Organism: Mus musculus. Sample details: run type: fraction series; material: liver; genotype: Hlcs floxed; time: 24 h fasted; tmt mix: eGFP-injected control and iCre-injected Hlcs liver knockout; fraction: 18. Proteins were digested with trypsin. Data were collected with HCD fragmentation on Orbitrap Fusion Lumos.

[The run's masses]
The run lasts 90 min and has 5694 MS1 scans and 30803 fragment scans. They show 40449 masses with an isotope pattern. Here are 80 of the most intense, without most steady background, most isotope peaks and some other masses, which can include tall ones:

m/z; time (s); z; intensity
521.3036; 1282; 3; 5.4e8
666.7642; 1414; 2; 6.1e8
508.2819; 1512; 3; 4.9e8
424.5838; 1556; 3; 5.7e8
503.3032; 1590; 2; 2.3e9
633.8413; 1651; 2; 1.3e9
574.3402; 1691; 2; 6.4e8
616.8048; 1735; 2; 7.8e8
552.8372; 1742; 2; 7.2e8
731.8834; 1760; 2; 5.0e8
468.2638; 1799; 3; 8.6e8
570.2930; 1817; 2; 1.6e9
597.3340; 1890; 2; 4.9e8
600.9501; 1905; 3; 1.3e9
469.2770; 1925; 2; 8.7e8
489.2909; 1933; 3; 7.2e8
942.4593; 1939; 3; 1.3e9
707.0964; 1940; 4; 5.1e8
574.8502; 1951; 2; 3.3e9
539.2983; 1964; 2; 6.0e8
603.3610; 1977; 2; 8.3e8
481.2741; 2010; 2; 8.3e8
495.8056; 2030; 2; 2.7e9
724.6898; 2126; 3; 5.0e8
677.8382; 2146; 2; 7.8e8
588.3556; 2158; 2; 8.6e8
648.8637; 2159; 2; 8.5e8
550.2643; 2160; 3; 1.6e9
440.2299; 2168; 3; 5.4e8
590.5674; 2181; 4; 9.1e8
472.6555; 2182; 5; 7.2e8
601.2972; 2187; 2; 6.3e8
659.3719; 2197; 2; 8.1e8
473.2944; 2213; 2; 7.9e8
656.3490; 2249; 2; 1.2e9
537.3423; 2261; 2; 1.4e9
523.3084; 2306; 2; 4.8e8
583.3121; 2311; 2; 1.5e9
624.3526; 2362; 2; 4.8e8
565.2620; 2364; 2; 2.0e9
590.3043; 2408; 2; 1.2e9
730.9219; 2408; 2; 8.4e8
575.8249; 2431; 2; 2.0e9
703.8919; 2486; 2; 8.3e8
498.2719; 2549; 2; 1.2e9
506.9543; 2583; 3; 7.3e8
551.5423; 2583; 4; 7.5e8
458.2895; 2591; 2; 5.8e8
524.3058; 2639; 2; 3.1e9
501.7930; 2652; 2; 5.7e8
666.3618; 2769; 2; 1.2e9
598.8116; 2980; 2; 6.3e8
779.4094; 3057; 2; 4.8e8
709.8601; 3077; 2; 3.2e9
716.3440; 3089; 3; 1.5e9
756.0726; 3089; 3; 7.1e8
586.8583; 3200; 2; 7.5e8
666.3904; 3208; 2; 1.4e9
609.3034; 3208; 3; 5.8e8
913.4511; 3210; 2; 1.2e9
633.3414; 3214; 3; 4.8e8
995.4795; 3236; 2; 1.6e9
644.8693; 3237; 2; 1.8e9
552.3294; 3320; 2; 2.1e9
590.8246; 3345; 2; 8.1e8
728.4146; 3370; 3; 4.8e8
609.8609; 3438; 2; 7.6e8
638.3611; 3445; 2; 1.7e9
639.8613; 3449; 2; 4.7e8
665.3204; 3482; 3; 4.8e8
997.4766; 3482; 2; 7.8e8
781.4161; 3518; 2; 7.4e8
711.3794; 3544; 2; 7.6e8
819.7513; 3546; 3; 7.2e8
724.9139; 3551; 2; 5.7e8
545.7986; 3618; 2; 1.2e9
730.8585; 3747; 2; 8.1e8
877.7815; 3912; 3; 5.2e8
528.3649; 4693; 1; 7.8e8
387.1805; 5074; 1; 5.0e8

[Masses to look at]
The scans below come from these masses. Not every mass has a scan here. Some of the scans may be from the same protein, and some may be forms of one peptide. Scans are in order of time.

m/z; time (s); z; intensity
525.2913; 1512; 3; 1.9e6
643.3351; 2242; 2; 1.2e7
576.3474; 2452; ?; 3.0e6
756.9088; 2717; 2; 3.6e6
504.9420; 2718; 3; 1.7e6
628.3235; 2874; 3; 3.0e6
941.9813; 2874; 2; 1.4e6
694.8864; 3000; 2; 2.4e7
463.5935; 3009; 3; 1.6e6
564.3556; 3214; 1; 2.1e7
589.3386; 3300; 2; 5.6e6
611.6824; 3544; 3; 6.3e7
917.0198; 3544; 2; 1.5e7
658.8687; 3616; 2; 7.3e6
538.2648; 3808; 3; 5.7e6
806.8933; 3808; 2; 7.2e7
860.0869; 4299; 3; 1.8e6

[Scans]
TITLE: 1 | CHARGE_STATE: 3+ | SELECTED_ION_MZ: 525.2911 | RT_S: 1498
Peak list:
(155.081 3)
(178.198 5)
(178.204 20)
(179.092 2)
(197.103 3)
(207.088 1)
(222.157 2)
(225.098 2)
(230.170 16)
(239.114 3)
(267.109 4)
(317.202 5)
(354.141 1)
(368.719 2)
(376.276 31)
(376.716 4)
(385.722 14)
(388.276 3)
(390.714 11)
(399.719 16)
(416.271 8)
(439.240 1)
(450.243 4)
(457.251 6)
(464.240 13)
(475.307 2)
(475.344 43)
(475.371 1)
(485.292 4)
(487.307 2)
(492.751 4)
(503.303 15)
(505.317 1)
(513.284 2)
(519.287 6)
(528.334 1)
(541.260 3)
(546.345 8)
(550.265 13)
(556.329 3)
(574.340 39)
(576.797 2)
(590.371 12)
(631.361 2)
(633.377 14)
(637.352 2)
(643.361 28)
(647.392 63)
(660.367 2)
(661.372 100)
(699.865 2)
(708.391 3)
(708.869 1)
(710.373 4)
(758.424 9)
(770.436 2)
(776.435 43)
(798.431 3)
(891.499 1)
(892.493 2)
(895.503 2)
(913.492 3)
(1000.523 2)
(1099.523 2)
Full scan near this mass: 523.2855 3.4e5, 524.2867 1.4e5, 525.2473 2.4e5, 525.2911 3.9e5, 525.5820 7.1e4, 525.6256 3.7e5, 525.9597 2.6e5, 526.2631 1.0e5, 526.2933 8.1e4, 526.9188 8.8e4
Top hit: [TMT6plex]-SVSASHEGDVK[TMT6plex]
Match confidence: 0.99
Close rivals: -
Assignments: 376.276 is y1, 475.344 is y2, 590.371 is y3, 647.392 is y4, 776.435 is y5, 913.492 is y6, 457.251 is y6++, 1000.523 is y7, 317.202 is b1, 416.271 is b2, 503.303 is b3, 574.340 is b4, 661.372 is b5, 798.431 is b6, 399.719 is b6++, 464.240 is b7++, 492.751 is b8++, 1099.523 is b9, 550.265 is b9++, 758.424 is y5-H2O, 485.292 is b3-H2O, 556.329 is b4-H2O, 643.361 is b5-H2O, 390.714 is b6-H2O++, 541.260 is b9-H2O++, 388.276 is a2, 475.307 is a3, 546.345 is a4, 633.377 is a5, 770.436 is a6, 519.287 is prec-H2O+++, 197.103 is internal SH-CO, 207.088 is internal SH-H2O, 225.098 is internal SH, 239.114 is internal HE-CO, 267.109 is internal HE, 354.141 is internal SHE, 230.170 is intact tag

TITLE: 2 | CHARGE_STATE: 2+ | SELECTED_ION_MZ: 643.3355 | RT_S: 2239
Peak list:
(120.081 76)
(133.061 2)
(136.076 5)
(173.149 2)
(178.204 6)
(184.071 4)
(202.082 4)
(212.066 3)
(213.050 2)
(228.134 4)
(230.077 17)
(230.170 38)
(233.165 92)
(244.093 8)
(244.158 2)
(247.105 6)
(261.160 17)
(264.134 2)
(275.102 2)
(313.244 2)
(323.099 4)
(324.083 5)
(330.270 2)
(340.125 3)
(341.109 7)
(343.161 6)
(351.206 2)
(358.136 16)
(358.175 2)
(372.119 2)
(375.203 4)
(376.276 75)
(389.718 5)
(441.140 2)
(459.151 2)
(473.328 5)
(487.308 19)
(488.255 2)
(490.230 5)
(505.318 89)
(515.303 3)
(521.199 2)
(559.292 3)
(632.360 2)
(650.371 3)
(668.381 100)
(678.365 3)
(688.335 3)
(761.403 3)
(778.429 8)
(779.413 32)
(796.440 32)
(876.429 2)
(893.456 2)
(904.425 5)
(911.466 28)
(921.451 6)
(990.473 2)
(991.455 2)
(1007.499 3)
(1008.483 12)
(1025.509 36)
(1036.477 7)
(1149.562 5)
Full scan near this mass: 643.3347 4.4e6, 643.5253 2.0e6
Top hit: FINDQYEK[TMT6plex]
Match confidence: 0.99
Close rivals: -
Assignments: 376.276 is y1, 505.318 is y2, 668.381 is y3, 796.440 is y4, 911.466 is y5, 1025.509 is y6, 261.160 is b2, 375.203 is b3, 490.230 is b4, 487.308 is y2-H2O, 650.371 is y3-H2O, 778.429 is y4-H2O, 779.413 is y4-NH3, 389.718 is y4-H2O++, 893.456 is y5-H2O, 1007.499 is y6-H2O, 1008.483 is y6-NH3, 358.175 is b3-NH3, 233.165 is a2, 202.082 is internal ND-CO, 228.134 is internal IN, 230.077 is internal ND, 244.093 is internal DQ, 343.161 is internal IND, 358.136 is internal NDQ, 521.199 is internal NDQY, 120.081 is immonium F, 136.076 is immonium Y, 230.170 is intact tag

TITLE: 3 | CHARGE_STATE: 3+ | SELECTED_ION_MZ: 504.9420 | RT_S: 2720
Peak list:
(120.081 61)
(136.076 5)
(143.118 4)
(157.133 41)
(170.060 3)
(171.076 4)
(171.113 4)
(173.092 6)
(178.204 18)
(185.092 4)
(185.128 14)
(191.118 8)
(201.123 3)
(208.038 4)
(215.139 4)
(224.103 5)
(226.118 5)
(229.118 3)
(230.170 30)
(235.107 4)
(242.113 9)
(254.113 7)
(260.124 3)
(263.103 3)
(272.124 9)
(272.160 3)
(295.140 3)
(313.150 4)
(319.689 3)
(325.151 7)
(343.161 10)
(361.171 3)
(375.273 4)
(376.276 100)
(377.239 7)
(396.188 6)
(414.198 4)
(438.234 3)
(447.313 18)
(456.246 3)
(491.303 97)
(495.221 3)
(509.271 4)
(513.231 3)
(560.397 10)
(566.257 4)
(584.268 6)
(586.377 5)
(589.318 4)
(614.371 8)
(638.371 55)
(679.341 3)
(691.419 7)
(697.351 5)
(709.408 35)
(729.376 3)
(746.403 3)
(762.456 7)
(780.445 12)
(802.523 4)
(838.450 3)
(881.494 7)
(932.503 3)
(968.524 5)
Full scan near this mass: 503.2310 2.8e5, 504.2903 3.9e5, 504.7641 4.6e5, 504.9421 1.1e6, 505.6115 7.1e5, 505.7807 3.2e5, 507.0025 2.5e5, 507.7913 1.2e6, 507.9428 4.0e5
Top hit: ALSTTASTAAFDK[TMT6plex]
Match confidence: 0.99
Close rivals: -
Assignments: 376.276 is y1, 491.303 is y2, 638.371 is y3, 319.689 is y3++, 709.408 is y4, 780.445 is y5, 881.494 is y6, 968.524 is y7, 185.128 is b2, 272.160 is b3, 456.246 is b5-H2O, 157.133 is a2, 173.092 is internal TA, 201.123 is internal LS, 235.107 is internal FD-CO, 242.113 is internal TAS-H2O, 260.124 is internal TAS, 263.103 is internal FD, 361.171 is internal STTA, 120.081 is immonium F, 230.170 is intact tag

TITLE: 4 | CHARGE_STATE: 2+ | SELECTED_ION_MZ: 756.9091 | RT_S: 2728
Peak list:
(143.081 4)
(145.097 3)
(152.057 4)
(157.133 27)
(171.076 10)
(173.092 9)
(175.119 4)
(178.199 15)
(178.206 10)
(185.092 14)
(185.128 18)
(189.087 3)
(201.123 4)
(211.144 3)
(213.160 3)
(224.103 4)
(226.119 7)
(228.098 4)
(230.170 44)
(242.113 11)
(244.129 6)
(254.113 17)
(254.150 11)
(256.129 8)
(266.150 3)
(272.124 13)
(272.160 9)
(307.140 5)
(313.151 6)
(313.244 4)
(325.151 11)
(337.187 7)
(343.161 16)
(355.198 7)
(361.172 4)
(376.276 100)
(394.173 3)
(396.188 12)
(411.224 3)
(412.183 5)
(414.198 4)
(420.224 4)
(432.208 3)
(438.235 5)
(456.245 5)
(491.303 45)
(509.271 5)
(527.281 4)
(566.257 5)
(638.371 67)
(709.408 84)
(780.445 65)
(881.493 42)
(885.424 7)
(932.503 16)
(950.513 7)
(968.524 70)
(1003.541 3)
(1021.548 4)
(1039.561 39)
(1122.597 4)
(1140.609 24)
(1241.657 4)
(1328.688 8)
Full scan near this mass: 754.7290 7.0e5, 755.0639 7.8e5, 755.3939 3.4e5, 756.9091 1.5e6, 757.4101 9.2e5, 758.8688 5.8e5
The same neutral mass as scan 3, at another charge and at about the same time. Shared peaks include that scan's b3, y1, y2, y3, y4, y5, y6 and y7.
Top hit: ALSTTASTAAFDK[TMT6plex]
Match confidence: 0.99
Close rivals: -
Assignments: 376.276 is y1, 491.303 is y2, 638.371 is y3, 709.408 is y4, 780.445 is y5, 881.493 is y6, 968.524 is y7, 1039.561 is y8, 1140.609 is y9, 1241.657 is y10, 1328.688 is y11, 185.128 is b2, 272.160 is b3, 950.513 is y7-H2O, 1021.548 is y8-H2O, 1122.597 is y9-H2O, 254.150 is b3-H2O, 355.198 is b4-H2O, 456.245 is b5-H2O, 527.281 is b6-H2O, 157.133 is a2, 143.081 is internal AA, 145.097 is internal TA-CO, 171.076 is internal ST-H2O, 173.092 is internal TA, 189.087 is internal ST, 201.123 is internal LS, 226.119 is internal TAA-H2O, 244.129 is internal TAA, 361.172 is internal STTA, 230.170 is intact tag

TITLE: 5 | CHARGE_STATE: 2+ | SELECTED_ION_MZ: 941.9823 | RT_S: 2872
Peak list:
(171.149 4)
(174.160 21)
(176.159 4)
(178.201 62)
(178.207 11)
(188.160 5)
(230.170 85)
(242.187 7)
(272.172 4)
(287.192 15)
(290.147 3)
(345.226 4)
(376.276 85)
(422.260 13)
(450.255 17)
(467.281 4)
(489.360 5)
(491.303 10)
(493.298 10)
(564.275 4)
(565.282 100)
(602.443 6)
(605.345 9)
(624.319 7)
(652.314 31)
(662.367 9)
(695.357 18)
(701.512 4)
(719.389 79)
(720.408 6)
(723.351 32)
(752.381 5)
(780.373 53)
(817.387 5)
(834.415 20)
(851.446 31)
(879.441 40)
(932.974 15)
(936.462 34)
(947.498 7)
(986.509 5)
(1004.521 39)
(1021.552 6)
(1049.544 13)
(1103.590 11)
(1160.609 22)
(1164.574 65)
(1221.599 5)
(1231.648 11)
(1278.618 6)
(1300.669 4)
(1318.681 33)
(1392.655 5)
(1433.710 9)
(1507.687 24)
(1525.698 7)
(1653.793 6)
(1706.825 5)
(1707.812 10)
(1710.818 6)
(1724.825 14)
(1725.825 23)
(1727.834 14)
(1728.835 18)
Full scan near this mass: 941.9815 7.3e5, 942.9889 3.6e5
Top hit: [TMT6plex]-GYDSAGVGLDGGNDK[TMT6plex]
Match confidence: 0.99
Close rivals: -
Assignments: 376.276 is y1, 491.303 is y2, 605.345 is y3, 662.367 is y4, 719.389 is y5, 834.415 is y6, 947.498 is y7, 1004.521 is y8, 1103.590 is y9, 1160.609 is y10, 1231.648 is y11, 1318.681 is y12, 1433.710 is y13, 287.192 is b1, 450.255 is b2, 565.282 is b3, 652.314 is b4, 723.351 is b5, 780.373 is b6, 879.441 is b7, 936.462 is b8, 1049.544 is b9, 1164.574 is b10, 1221.599 is b11, 1278.618 is b12, 1392.655 is b13, 1507.687 is b14, 817.387 is y6-NH3, 986.509 is y8-H2O, 1300.669 is y12-H2O, 422.260 is a2, 624.319 is a4, 695.357 is a5, 752.381 is a6, 851.446 is a7, 1021.552 is a9, 932.974 is prec-H2O++, 230.170 is intact tag

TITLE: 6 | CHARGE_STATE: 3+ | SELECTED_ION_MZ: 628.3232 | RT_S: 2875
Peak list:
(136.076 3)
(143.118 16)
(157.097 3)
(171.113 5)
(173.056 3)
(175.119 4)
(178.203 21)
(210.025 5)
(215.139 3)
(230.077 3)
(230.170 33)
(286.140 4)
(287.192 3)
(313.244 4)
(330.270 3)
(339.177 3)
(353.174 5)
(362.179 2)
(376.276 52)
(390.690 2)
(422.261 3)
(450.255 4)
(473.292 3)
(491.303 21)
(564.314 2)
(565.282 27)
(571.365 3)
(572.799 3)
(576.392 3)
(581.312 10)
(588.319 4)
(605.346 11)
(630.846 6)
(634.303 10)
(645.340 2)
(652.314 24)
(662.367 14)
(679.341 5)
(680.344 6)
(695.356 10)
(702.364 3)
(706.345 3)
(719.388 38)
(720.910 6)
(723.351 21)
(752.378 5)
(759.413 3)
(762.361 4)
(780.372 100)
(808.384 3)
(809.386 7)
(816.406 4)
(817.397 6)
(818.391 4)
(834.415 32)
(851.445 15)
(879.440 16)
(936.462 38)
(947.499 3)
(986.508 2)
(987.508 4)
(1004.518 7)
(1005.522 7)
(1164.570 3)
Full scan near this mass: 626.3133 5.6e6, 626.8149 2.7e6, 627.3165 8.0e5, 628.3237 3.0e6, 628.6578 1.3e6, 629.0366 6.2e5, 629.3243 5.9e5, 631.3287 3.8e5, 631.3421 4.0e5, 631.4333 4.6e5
The same neutral mass as scan 5, at another charge and at about the same time. Recurring here: that scan's y1, y2, y3, y4, y5, y6, y7 and y8.
Top hit: [TMT6plex]-GYDSAGVGLDGGNDK[TMT6plex]
Match confidence: 0.99
Close rivals: -
Assignments: 376.276 is y1, 491.303 is y2, 605.346 is y3, 662.367 is y4, 719.388 is y5, 834.415 is y6, 947.499 is y7, 1004.518 is y8, 287.192 is b1, 450.255 is b2, 565.282 is b3, 652.314 is b4, 723.351 is b5, 780.372 is b6, 879.440 is b7, 936.462 is b8, 1164.570 is b10, 473.292 is y2-H2O, 588.319 is y3-NH3, 645.340 is y4-NH3, 702.364 is y5-NH3, 816.406 is y6-H2O, 986.508 is y8-H2O, 634.303 is b4-H2O, 762.361 is b6-H2O, 422.261 is a2, 695.356 is a5, 752.378 is a6, 851.445 is a7, 143.118 is internal GL-CO, 157.097 is internal GV, 171.113 is internal GL, 173.056 is internal DG, 230.077 is internal ND, 286.140 is internal GLD, 136.076 is immonium Y, 230.170 is intact tag, 1005.522 is y8 isotope

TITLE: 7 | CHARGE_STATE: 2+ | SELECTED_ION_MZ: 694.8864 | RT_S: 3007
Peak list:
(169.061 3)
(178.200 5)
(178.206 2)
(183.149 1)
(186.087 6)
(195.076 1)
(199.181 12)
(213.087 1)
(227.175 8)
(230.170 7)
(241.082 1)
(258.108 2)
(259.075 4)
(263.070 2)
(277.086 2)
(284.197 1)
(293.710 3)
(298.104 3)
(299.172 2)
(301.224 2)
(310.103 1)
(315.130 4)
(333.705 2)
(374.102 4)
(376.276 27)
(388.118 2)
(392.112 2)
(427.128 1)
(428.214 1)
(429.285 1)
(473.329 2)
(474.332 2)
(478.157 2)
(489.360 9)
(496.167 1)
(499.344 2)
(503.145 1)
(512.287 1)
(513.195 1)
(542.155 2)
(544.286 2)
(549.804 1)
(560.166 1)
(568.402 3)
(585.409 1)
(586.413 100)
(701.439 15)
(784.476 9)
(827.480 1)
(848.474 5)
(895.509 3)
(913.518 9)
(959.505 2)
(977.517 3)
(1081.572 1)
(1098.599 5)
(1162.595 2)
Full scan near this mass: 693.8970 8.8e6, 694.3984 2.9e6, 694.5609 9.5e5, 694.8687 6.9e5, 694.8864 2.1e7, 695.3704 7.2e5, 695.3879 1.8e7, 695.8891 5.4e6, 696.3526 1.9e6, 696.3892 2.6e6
Top hit: LLGQEM[Oxidation]DPLK[TMT6plex]
Match confidence: 0.99
Close rivals: -
Assignments: 376.276 is y1, 489.360 is y2, 586.413 is y3, 701.439 is y4, 848.474 is y5, 977.517 is y6, 1162.595 is y8, 227.175 is b2, 284.197 is b3, 568.402 is y3-H2O, 784.476 is y5-CH4SO, 913.518 is y6-CH4SO, 959.505 is y6-H2O, 544.286 is y7-H2O++, 1098.599 is y8-CH4SO, 199.181 is a2, 186.087 is internal GQ, 213.087 is internal DP, 258.108 is internal QE, 259.075 is internal EM[Oxidation]-H2O, 263.070 is internal M[Oxidation]D, 277.086 is internal EM[Oxidation], 299.172 is internal LGQ, 315.130 is internal GQE, 374.102 is internal EM[Oxidation]D-H2O, 392.112 is internal EM[Oxidation]D, 428.214 is internal LGQE, 230.170 is intact tag

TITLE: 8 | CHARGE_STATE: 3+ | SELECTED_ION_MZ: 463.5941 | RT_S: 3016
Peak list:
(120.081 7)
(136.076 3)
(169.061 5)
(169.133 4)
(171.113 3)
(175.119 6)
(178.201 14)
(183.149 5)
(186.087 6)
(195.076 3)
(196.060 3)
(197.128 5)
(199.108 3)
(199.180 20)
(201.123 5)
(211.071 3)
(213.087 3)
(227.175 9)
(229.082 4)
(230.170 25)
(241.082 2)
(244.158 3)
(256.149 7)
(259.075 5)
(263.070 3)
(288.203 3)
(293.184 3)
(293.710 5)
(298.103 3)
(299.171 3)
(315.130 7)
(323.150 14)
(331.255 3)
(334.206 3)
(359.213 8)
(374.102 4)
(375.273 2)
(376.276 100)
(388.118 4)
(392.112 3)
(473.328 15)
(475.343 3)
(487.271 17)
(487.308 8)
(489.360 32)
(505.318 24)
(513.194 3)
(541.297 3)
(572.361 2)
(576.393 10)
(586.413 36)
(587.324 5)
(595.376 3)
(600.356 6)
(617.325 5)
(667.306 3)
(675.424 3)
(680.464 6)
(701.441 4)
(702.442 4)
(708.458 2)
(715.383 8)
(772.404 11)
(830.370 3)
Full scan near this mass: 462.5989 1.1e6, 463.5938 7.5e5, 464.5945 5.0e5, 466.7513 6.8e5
Same neutral mass as scan 7, in a different charge state and at about the same time. Recurring here: scan 7's b2, y1, y2, y3 and y4.
Top hit: LLGQEM[Oxidation]DPLK[TMT6plex]
Match confidence: 0.99
Close rivals: -
Assignments: 376.276 is y1, 489.360 is y2, 586.413 is y3, 293.710 is y3++, 701.441 is y4, 227.175 is b2, 541.297 is b5, 199.180 is a2, 299.171 is internal LGQ, 315.130 is internal GQE, 374.102 is internal EM[Oxidation]D-H2O, 392.112 is internal EM[Oxidation]D, 230.170 is intact tag

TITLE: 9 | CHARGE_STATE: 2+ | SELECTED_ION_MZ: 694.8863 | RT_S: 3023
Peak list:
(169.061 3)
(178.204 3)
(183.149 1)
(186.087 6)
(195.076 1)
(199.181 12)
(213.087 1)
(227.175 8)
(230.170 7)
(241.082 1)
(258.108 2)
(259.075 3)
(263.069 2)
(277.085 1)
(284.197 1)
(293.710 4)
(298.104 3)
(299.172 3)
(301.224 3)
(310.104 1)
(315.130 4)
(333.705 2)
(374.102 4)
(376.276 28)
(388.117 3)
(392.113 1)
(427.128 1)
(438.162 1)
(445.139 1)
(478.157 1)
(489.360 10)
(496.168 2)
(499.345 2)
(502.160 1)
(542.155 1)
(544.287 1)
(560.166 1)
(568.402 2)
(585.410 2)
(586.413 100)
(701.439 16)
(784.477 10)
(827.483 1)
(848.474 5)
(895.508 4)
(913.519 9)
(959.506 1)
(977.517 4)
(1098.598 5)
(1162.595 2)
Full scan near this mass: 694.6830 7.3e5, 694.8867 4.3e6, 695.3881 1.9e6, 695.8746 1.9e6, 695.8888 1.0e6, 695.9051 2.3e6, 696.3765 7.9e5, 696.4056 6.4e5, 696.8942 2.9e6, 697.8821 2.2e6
The same precursor as scan 7 and at about the same time. Shared peaks include scan 7's b3, y1, y2, y3, y4, y5, y6 and y8.
Top hit: LLGQEM[Oxidation]DPLK[TMT6plex]
Match confidence: 0.99
Close rivals: -
Assignments: 376.276 is y1, 489.360 is y2, 586.413 is y3, 701.439 is y4, 848.474 is y5, 977.517 is y6, 1162.595 is y8, 227.175 is b2, 284.197 is b3, 568.402 is y3-H2O, 784.477 is y5-CH4SO, 913.519 is y6-CH4SO, 959.506 is y6-H2O, 544.287 is y7-H2O++, 1098.598 is y8-CH4SO, 199.181 is a2, 186.087 is internal GQ, 213.087 is internal DP, 258.108 is internal QE, 259.075 is internal EM[Oxidation]-H2O, 263.069 is internal M[Oxidation]D, 277.085 is internal EM[Oxidation], 299.172 is internal LGQ, 315.130 is internal GQE, 374.102 is internal EM[Oxidation]D-H2O, 392.113 is internal EM[Oxidation]D, 230.170 is intact tag

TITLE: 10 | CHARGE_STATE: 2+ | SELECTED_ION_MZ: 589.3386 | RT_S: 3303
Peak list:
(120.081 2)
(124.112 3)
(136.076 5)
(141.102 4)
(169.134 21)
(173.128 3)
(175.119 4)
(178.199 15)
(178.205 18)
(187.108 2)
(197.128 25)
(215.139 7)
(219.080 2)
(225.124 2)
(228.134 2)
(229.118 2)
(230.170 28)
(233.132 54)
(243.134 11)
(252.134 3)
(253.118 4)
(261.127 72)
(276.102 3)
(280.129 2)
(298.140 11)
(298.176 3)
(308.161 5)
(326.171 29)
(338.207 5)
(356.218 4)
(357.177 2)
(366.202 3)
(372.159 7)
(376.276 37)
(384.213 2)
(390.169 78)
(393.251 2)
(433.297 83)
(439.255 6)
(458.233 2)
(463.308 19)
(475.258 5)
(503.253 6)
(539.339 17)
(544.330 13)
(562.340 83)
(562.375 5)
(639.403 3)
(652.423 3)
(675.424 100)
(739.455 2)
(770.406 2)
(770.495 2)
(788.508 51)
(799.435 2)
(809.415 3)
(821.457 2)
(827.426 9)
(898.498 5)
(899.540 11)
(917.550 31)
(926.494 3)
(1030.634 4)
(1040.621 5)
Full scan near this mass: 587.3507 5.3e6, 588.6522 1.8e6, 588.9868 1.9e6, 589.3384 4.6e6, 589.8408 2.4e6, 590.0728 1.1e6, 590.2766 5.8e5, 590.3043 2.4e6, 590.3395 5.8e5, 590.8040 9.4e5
Top hit: M[Oxidation]LEILEGK[TMT6plex]
Match confidence: 0.99
Close rivals: -
Assignments: 376.276 is y1, 433.297 is y2, 562.340 is y3, 675.424 is y4, 788.508 is y5, 917.550 is y6, 1030.634 is y7, 261.127 is b2, 390.169 is b3, 503.253 is b4, 544.330 is y3-H2O, 770.495 is y5-H2O, 899.540 is y6-H2O, 197.128 is b2-CH4SO, 326.171 is b3-CH4SO, 372.159 is b3-H2O, 439.255 is b4-CH4SO, 233.132 is a2, 475.258 is a4, 215.139 is internal LE-CO, 225.124 is internal LE-H2O, 243.134 is internal LE, 338.207 is internal LEI-H2O, 356.218 is internal LEI, 230.170 is intact tag

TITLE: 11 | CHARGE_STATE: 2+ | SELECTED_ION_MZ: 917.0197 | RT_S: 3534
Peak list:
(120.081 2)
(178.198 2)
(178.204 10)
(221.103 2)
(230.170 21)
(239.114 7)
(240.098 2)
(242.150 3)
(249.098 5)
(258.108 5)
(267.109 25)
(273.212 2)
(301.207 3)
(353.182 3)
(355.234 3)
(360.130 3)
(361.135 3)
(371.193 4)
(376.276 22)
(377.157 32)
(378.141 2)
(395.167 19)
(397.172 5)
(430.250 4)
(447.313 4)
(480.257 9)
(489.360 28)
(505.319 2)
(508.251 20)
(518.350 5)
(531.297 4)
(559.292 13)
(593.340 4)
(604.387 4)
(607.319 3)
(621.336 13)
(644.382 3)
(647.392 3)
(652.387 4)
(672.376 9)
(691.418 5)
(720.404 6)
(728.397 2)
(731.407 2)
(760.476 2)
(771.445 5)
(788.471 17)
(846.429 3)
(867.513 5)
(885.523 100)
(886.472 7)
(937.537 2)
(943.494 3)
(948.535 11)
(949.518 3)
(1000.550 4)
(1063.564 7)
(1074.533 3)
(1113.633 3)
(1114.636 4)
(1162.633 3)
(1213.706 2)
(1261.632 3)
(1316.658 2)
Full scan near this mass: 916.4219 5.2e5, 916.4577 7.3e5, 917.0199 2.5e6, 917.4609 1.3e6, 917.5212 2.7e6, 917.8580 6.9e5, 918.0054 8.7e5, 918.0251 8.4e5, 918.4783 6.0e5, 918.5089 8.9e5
Top hit: HEQILVLDPPSDLK[TMT6plex]
Match confidence: 0.99
Close rivals: -
Assignments: 376.276 is y1, 489.360 is y2, 604.387 is y3, 691.418 is y4, 788.471 is y5, 885.523 is y6, 1000.550 is y7, 1113.633 is y8, 267.109 is b2, 395.167 is b3, 508.251 is b4, 621.336 is b5, 720.404 is b6, 771.445 is y5-NH3, 867.513 is y6-H2O, 249.098 is b2-H2O, 377.157 is b3-H2O, 378.141 is b3-NH3, 239.114 is a2, 480.257 is a4, 593.340 is a5, 240.098 is internal EQ-H2O, 242.150 is internal QI, 258.108 is internal EQ, 353.182 is internal EQI-H2O, 355.234 is internal QIL, 371.193 is internal EQI, 397.172 is internal DPPS, 230.170 is intact tag, 1114.636 is y8 isotope

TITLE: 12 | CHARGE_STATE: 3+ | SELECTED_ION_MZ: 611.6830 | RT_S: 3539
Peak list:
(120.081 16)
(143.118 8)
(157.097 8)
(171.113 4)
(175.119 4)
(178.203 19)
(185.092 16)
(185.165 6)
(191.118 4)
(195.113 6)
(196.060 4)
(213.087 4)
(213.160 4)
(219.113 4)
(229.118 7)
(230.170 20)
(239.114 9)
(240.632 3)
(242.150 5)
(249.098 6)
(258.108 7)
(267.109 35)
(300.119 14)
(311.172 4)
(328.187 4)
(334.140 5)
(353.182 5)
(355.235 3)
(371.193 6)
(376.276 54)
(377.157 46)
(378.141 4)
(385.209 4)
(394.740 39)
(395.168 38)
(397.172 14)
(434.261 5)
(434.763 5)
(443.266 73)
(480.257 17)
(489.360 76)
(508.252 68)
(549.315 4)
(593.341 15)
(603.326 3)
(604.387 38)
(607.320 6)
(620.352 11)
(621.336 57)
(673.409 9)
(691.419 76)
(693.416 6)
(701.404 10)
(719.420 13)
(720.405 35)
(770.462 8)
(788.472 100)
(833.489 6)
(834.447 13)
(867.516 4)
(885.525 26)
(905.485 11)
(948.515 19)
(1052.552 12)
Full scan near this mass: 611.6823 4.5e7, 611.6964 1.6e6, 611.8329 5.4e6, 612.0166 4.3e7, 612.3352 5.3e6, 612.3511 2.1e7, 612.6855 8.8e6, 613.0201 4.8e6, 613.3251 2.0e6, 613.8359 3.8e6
The same neutral mass as scan 11, in a different charge state and at about the same time. Recurring here: scan 11's b5, b6, y1, y2, y3, y4, y5 and y6.
Top hit: HEQILVLDPPSDLK[TMT6plex]
Match confidence: 0.99
Close rivals: -
Assignments: 376.276 is y1, 489.360 is y2, 604.387 is y3, 691.419 is y4, 788.472 is y5, 394.740 is y5++, 885.525 is y6, 443.266 is y6++, 267.109 is b2, 395.168 is b3, 508.252 is b4, 621.336 is b5, 311.172 is b5++, 720.405 is b6, 833.489 is b7, 948.515 is b8, 673.409 is y4-H2O, 770.462 is y5-H2O, 867.516 is y6-H2O, 434.261 is y6-H2O++, 249.098 is b2-H2O, 377.157 is b3-H2O, 378.141 is b3-NH3, 603.326 is b5-H2O, 239.114 is a2, 480.257 is a4, 593.341 is a5, 157.097 is internal PS-CO, 185.092 is internal PS, 185.165 is internal LV-CO, 195.113 is internal PP, 213.087 is internal DP, 213.160 is internal LV, 229.118 is internal LD, 242.150 is internal QI, 258.108 is internal EQ, 300.119 is internal PSD, 328.187 is internal VLD, 353.182 is internal EQI-H2O, 355.235 is internal QIL, 371.193 is internal EQI, 397.172 is internal DPPS, 230.170 is intact tag, 434.763 is y6-H2O++ isotope

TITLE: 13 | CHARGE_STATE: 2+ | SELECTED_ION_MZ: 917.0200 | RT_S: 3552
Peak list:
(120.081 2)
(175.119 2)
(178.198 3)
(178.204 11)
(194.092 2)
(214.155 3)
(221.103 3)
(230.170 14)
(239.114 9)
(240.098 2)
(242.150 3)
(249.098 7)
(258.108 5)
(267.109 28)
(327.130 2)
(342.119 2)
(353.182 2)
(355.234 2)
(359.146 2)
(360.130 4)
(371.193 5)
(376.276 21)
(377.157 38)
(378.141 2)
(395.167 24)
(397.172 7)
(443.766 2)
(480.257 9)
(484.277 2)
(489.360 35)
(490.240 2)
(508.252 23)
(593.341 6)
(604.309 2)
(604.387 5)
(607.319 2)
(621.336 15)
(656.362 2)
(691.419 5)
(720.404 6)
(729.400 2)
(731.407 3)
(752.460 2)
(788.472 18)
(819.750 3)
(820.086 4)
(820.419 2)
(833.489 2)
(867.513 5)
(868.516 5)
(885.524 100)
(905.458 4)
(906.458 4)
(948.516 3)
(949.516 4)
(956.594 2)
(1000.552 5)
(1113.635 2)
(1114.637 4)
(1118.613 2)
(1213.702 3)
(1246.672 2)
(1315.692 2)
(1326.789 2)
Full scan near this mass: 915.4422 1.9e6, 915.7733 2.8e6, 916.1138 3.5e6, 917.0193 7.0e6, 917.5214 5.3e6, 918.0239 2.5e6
Same precursor as scan 11 and at about the same time. The peaks in common include scan 11's y1, y2, y3, y4, y5, y6, y7 and y8.
Top hit: HEQILVLDPPSDLK[TMT6plex]
Match confidence: 0.99
Close rivals: -
Assignments: 376.276 is y1, 489.360 is y2, 604.387 is y3, 691.419 is y4, 788.472 is y5, 885.524 is y6, 1000.552 is y7, 1113.635 is y8, 267.109 is b2, 395.167 is b3, 508.252 is b4, 621.336 is b5, 720.404 is b6, 833.489 is b7, 948.516 is b8, 867.513 is y6-H2O, 249.098 is b2-H2O, 377.157 is b3-H2O, 378.141 is b3-NH3, 490.240 is b4-H2O, 604.309 is b5-NH3, 239.114 is a2, 480.257 is a4, 593.341 is a5, 214.155 is internal QI-CO, 240.098 is internal EQ-H2O, 242.150 is internal QI, 258.108 is internal EQ, 353.182 is internal EQI-H2O, 355.234 is internal QIL, 371.193 is internal EQI, 397.172 is internal DPPS, 484.277 is internal EQIL, 230.170 is intact tag, 868.516 is y6-H2O isotope

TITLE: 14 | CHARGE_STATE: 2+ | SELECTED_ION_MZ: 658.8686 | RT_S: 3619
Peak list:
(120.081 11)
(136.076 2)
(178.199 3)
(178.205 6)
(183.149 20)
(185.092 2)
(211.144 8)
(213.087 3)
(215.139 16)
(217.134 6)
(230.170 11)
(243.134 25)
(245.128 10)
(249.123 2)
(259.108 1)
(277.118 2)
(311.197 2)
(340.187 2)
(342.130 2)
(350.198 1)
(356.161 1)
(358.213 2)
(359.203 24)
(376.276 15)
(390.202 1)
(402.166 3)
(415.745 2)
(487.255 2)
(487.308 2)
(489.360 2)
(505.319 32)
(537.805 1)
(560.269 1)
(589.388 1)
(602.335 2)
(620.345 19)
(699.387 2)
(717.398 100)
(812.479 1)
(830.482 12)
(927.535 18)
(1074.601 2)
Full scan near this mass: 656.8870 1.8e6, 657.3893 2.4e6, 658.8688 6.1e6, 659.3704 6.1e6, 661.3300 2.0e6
Top hit: IEFPLPDEK[TMT6plex]
Match confidence: 0.99
Close rivals: -
Assignments: 376.276 is y1, 505.319 is y2, 620.345 is y3, 717.398 is y4, 359.203 is y4++, 830.482 is y5, 415.745 is y5++, 927.535 is y6, 1074.601 is y7, 537.805 is y7++, 243.134 is b2, 390.202 is b3, 487.255 is b4, 487.308 is y2-H2O, 602.335 is y3-H2O, 699.387 is y4-H2O, 350.198 is y4-H2O++, 812.479 is y5-H2O, 215.139 is a2, 183.149 is internal PL-CO, 185.092 is internal PD-CO, 211.144 is internal PL, 213.087 is internal PD, 217.134 is internal FP-CO, 245.128 is internal FP, 249.123 is internal EF-CO, 259.108 is internal EF-H2O, 277.118 is internal EF, 342.130 is internal PDE, 358.213 is internal FPL, 120.081 is immonium F, 230.170 is intact tag

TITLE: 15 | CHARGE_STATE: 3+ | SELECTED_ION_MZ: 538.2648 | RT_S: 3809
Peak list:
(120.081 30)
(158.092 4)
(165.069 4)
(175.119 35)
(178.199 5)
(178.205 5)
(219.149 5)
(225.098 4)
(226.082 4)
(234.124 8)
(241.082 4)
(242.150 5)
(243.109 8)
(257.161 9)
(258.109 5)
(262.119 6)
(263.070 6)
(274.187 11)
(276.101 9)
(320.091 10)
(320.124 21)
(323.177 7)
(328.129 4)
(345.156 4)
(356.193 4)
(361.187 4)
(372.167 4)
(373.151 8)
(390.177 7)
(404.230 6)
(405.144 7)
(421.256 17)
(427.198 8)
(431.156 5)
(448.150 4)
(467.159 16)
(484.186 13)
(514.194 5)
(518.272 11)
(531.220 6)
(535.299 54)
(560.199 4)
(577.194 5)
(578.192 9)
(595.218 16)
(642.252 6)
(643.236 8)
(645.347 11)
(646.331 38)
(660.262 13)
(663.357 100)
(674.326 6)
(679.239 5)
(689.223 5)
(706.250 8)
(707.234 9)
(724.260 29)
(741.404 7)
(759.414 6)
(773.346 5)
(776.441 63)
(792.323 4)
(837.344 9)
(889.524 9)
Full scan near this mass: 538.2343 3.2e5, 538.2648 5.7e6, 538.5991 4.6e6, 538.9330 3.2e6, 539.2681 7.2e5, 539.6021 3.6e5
Top hit: FGDM[Oxidation]QEIIQNFVR
Match confidence: 0.99
Close rivals: -
Assignments: 175.119 is y1, 274.187 is y2, 421.256 is y3, 535.299 is y4, 663.357 is y5, 776.441 is y6, 889.524 is y7, 320.124 is b3, 467.159 is b4, 595.218 is b5, 724.260 is b6, 837.344 is b7, 158.092 is y1-NH3, 257.161 is y2-NH3, 404.230 is y3-NH3, 518.272 is y4-NH3, 646.331 is y5-NH3, 759.414 is y6-NH3, 531.220 is b5-CH4SO, 578.192 is b5-NH3, 660.262 is b6-CH4SO, 706.250 is b6-H2O, 707.234 is b6-NH3, 773.346 is b7-CH4SO, 234.124 is internal NF-CO, 242.150 is internal IQ, 243.109 is internal QN, 258.109 is internal QE, 262.119 is internal NF, 263.070 is internal DM[Oxidation], 276.101 is internal M[Oxidation]Q, 320.091 is internal GDM[Oxidation], 356.193 is internal IQN, 361.187 is internal NFV, 390.177 is internal QNF, 405.144 is internal M[Oxidation]QE, 448.150 is internal GDM[Oxidation]Q, 120.081 is immonium F

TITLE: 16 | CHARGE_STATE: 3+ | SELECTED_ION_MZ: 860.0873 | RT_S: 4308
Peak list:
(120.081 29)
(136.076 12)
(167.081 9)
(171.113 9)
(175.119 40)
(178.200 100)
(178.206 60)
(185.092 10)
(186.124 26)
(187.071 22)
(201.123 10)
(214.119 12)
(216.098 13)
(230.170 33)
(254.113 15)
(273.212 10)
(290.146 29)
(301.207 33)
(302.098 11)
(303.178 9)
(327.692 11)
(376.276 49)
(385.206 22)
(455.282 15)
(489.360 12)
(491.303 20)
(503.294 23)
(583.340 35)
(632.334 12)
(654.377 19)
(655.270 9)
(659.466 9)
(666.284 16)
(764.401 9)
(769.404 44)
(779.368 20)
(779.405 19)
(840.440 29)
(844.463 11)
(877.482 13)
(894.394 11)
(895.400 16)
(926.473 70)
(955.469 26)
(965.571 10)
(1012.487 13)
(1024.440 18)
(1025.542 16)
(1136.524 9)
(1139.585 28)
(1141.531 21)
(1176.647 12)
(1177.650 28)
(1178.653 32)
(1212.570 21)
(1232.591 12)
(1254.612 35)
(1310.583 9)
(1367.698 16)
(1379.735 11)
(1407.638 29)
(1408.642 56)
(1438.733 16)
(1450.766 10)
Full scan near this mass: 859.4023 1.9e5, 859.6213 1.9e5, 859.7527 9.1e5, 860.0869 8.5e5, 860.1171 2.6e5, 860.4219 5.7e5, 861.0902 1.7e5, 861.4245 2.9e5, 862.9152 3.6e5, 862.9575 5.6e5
Top hit: [TMT6plex]-APGQADANGEALDNVFFESLQR
Match confidence: 0.90
Close rivals: -
Assignments: 175.119 is y1, 303.178 is y2, 503.294 is y4, 632.334 is y5, 779.405 is y6, 926.473 is y7, 1025.542 is y8, 1139.585 is y9, 1254.612 is y10, 1367.698 is y11, 1438.733 is y12, 301.207 is b1, 455.282 is b3, 583.340 is b4, 654.377 is b5, 769.404 is b6, 840.440 is b7, 273.212 is a1, 120.081 is immonium F, 230.170 is intact tag

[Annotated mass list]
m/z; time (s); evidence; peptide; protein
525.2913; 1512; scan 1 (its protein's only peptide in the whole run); [TMT6plex]-SVSASHEGDVK[TMT6plex]; Lbr (rests on one peptide)
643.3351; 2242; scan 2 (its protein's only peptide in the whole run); FINDQYEK[TMT6plex]; Septin9 (rests on one peptide)
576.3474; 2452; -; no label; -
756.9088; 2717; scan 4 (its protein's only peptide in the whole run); ALSTTASTAAFDK[TMT6plex]; Eefsec (rests on one peptide)
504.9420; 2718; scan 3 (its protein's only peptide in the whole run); ALSTTASTAAFDK[TMT6plex]; Eefsec (rests on one peptide)
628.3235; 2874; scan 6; [TMT6plex]-GYDSAGVGLDGGNDK[TMT6plex]; Gfpt1
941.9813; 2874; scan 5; [TMT6plex]-GYDSAGVGLDGGNDK[TMT6plex]; Gfpt1
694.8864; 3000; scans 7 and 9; LLGQEM[Oxidation]DPLK[TMT6plex]; Kyat1
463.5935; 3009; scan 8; LLGQEM[Oxidation]DPLK[TMT6plex]; Kyat1
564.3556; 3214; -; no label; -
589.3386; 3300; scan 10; M[Oxidation]LEILEGK[TMT6plex]; Eif4g2
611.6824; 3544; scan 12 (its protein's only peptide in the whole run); HEQILVLDPPSDLK[TMT6plex]; Vapa (rests on one peptide)
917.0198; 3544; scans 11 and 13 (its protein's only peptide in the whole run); HEQILVLDPPSDLK[TMT6plex]; Vapa (rests on one peptide)
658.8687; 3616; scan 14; IEFPLPDEK[TMT6plex]; Psmc1
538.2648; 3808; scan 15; FGDM[Oxidation]QEIIQNFVR; Ndrg2
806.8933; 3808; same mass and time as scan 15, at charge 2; FGDM[Oxidation]QEIIQNFVR; Ndrg2
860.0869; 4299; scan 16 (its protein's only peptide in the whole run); [TMT6plex]-APGQADANGEALDNVFFESLQR; Pml (rests on one peptide)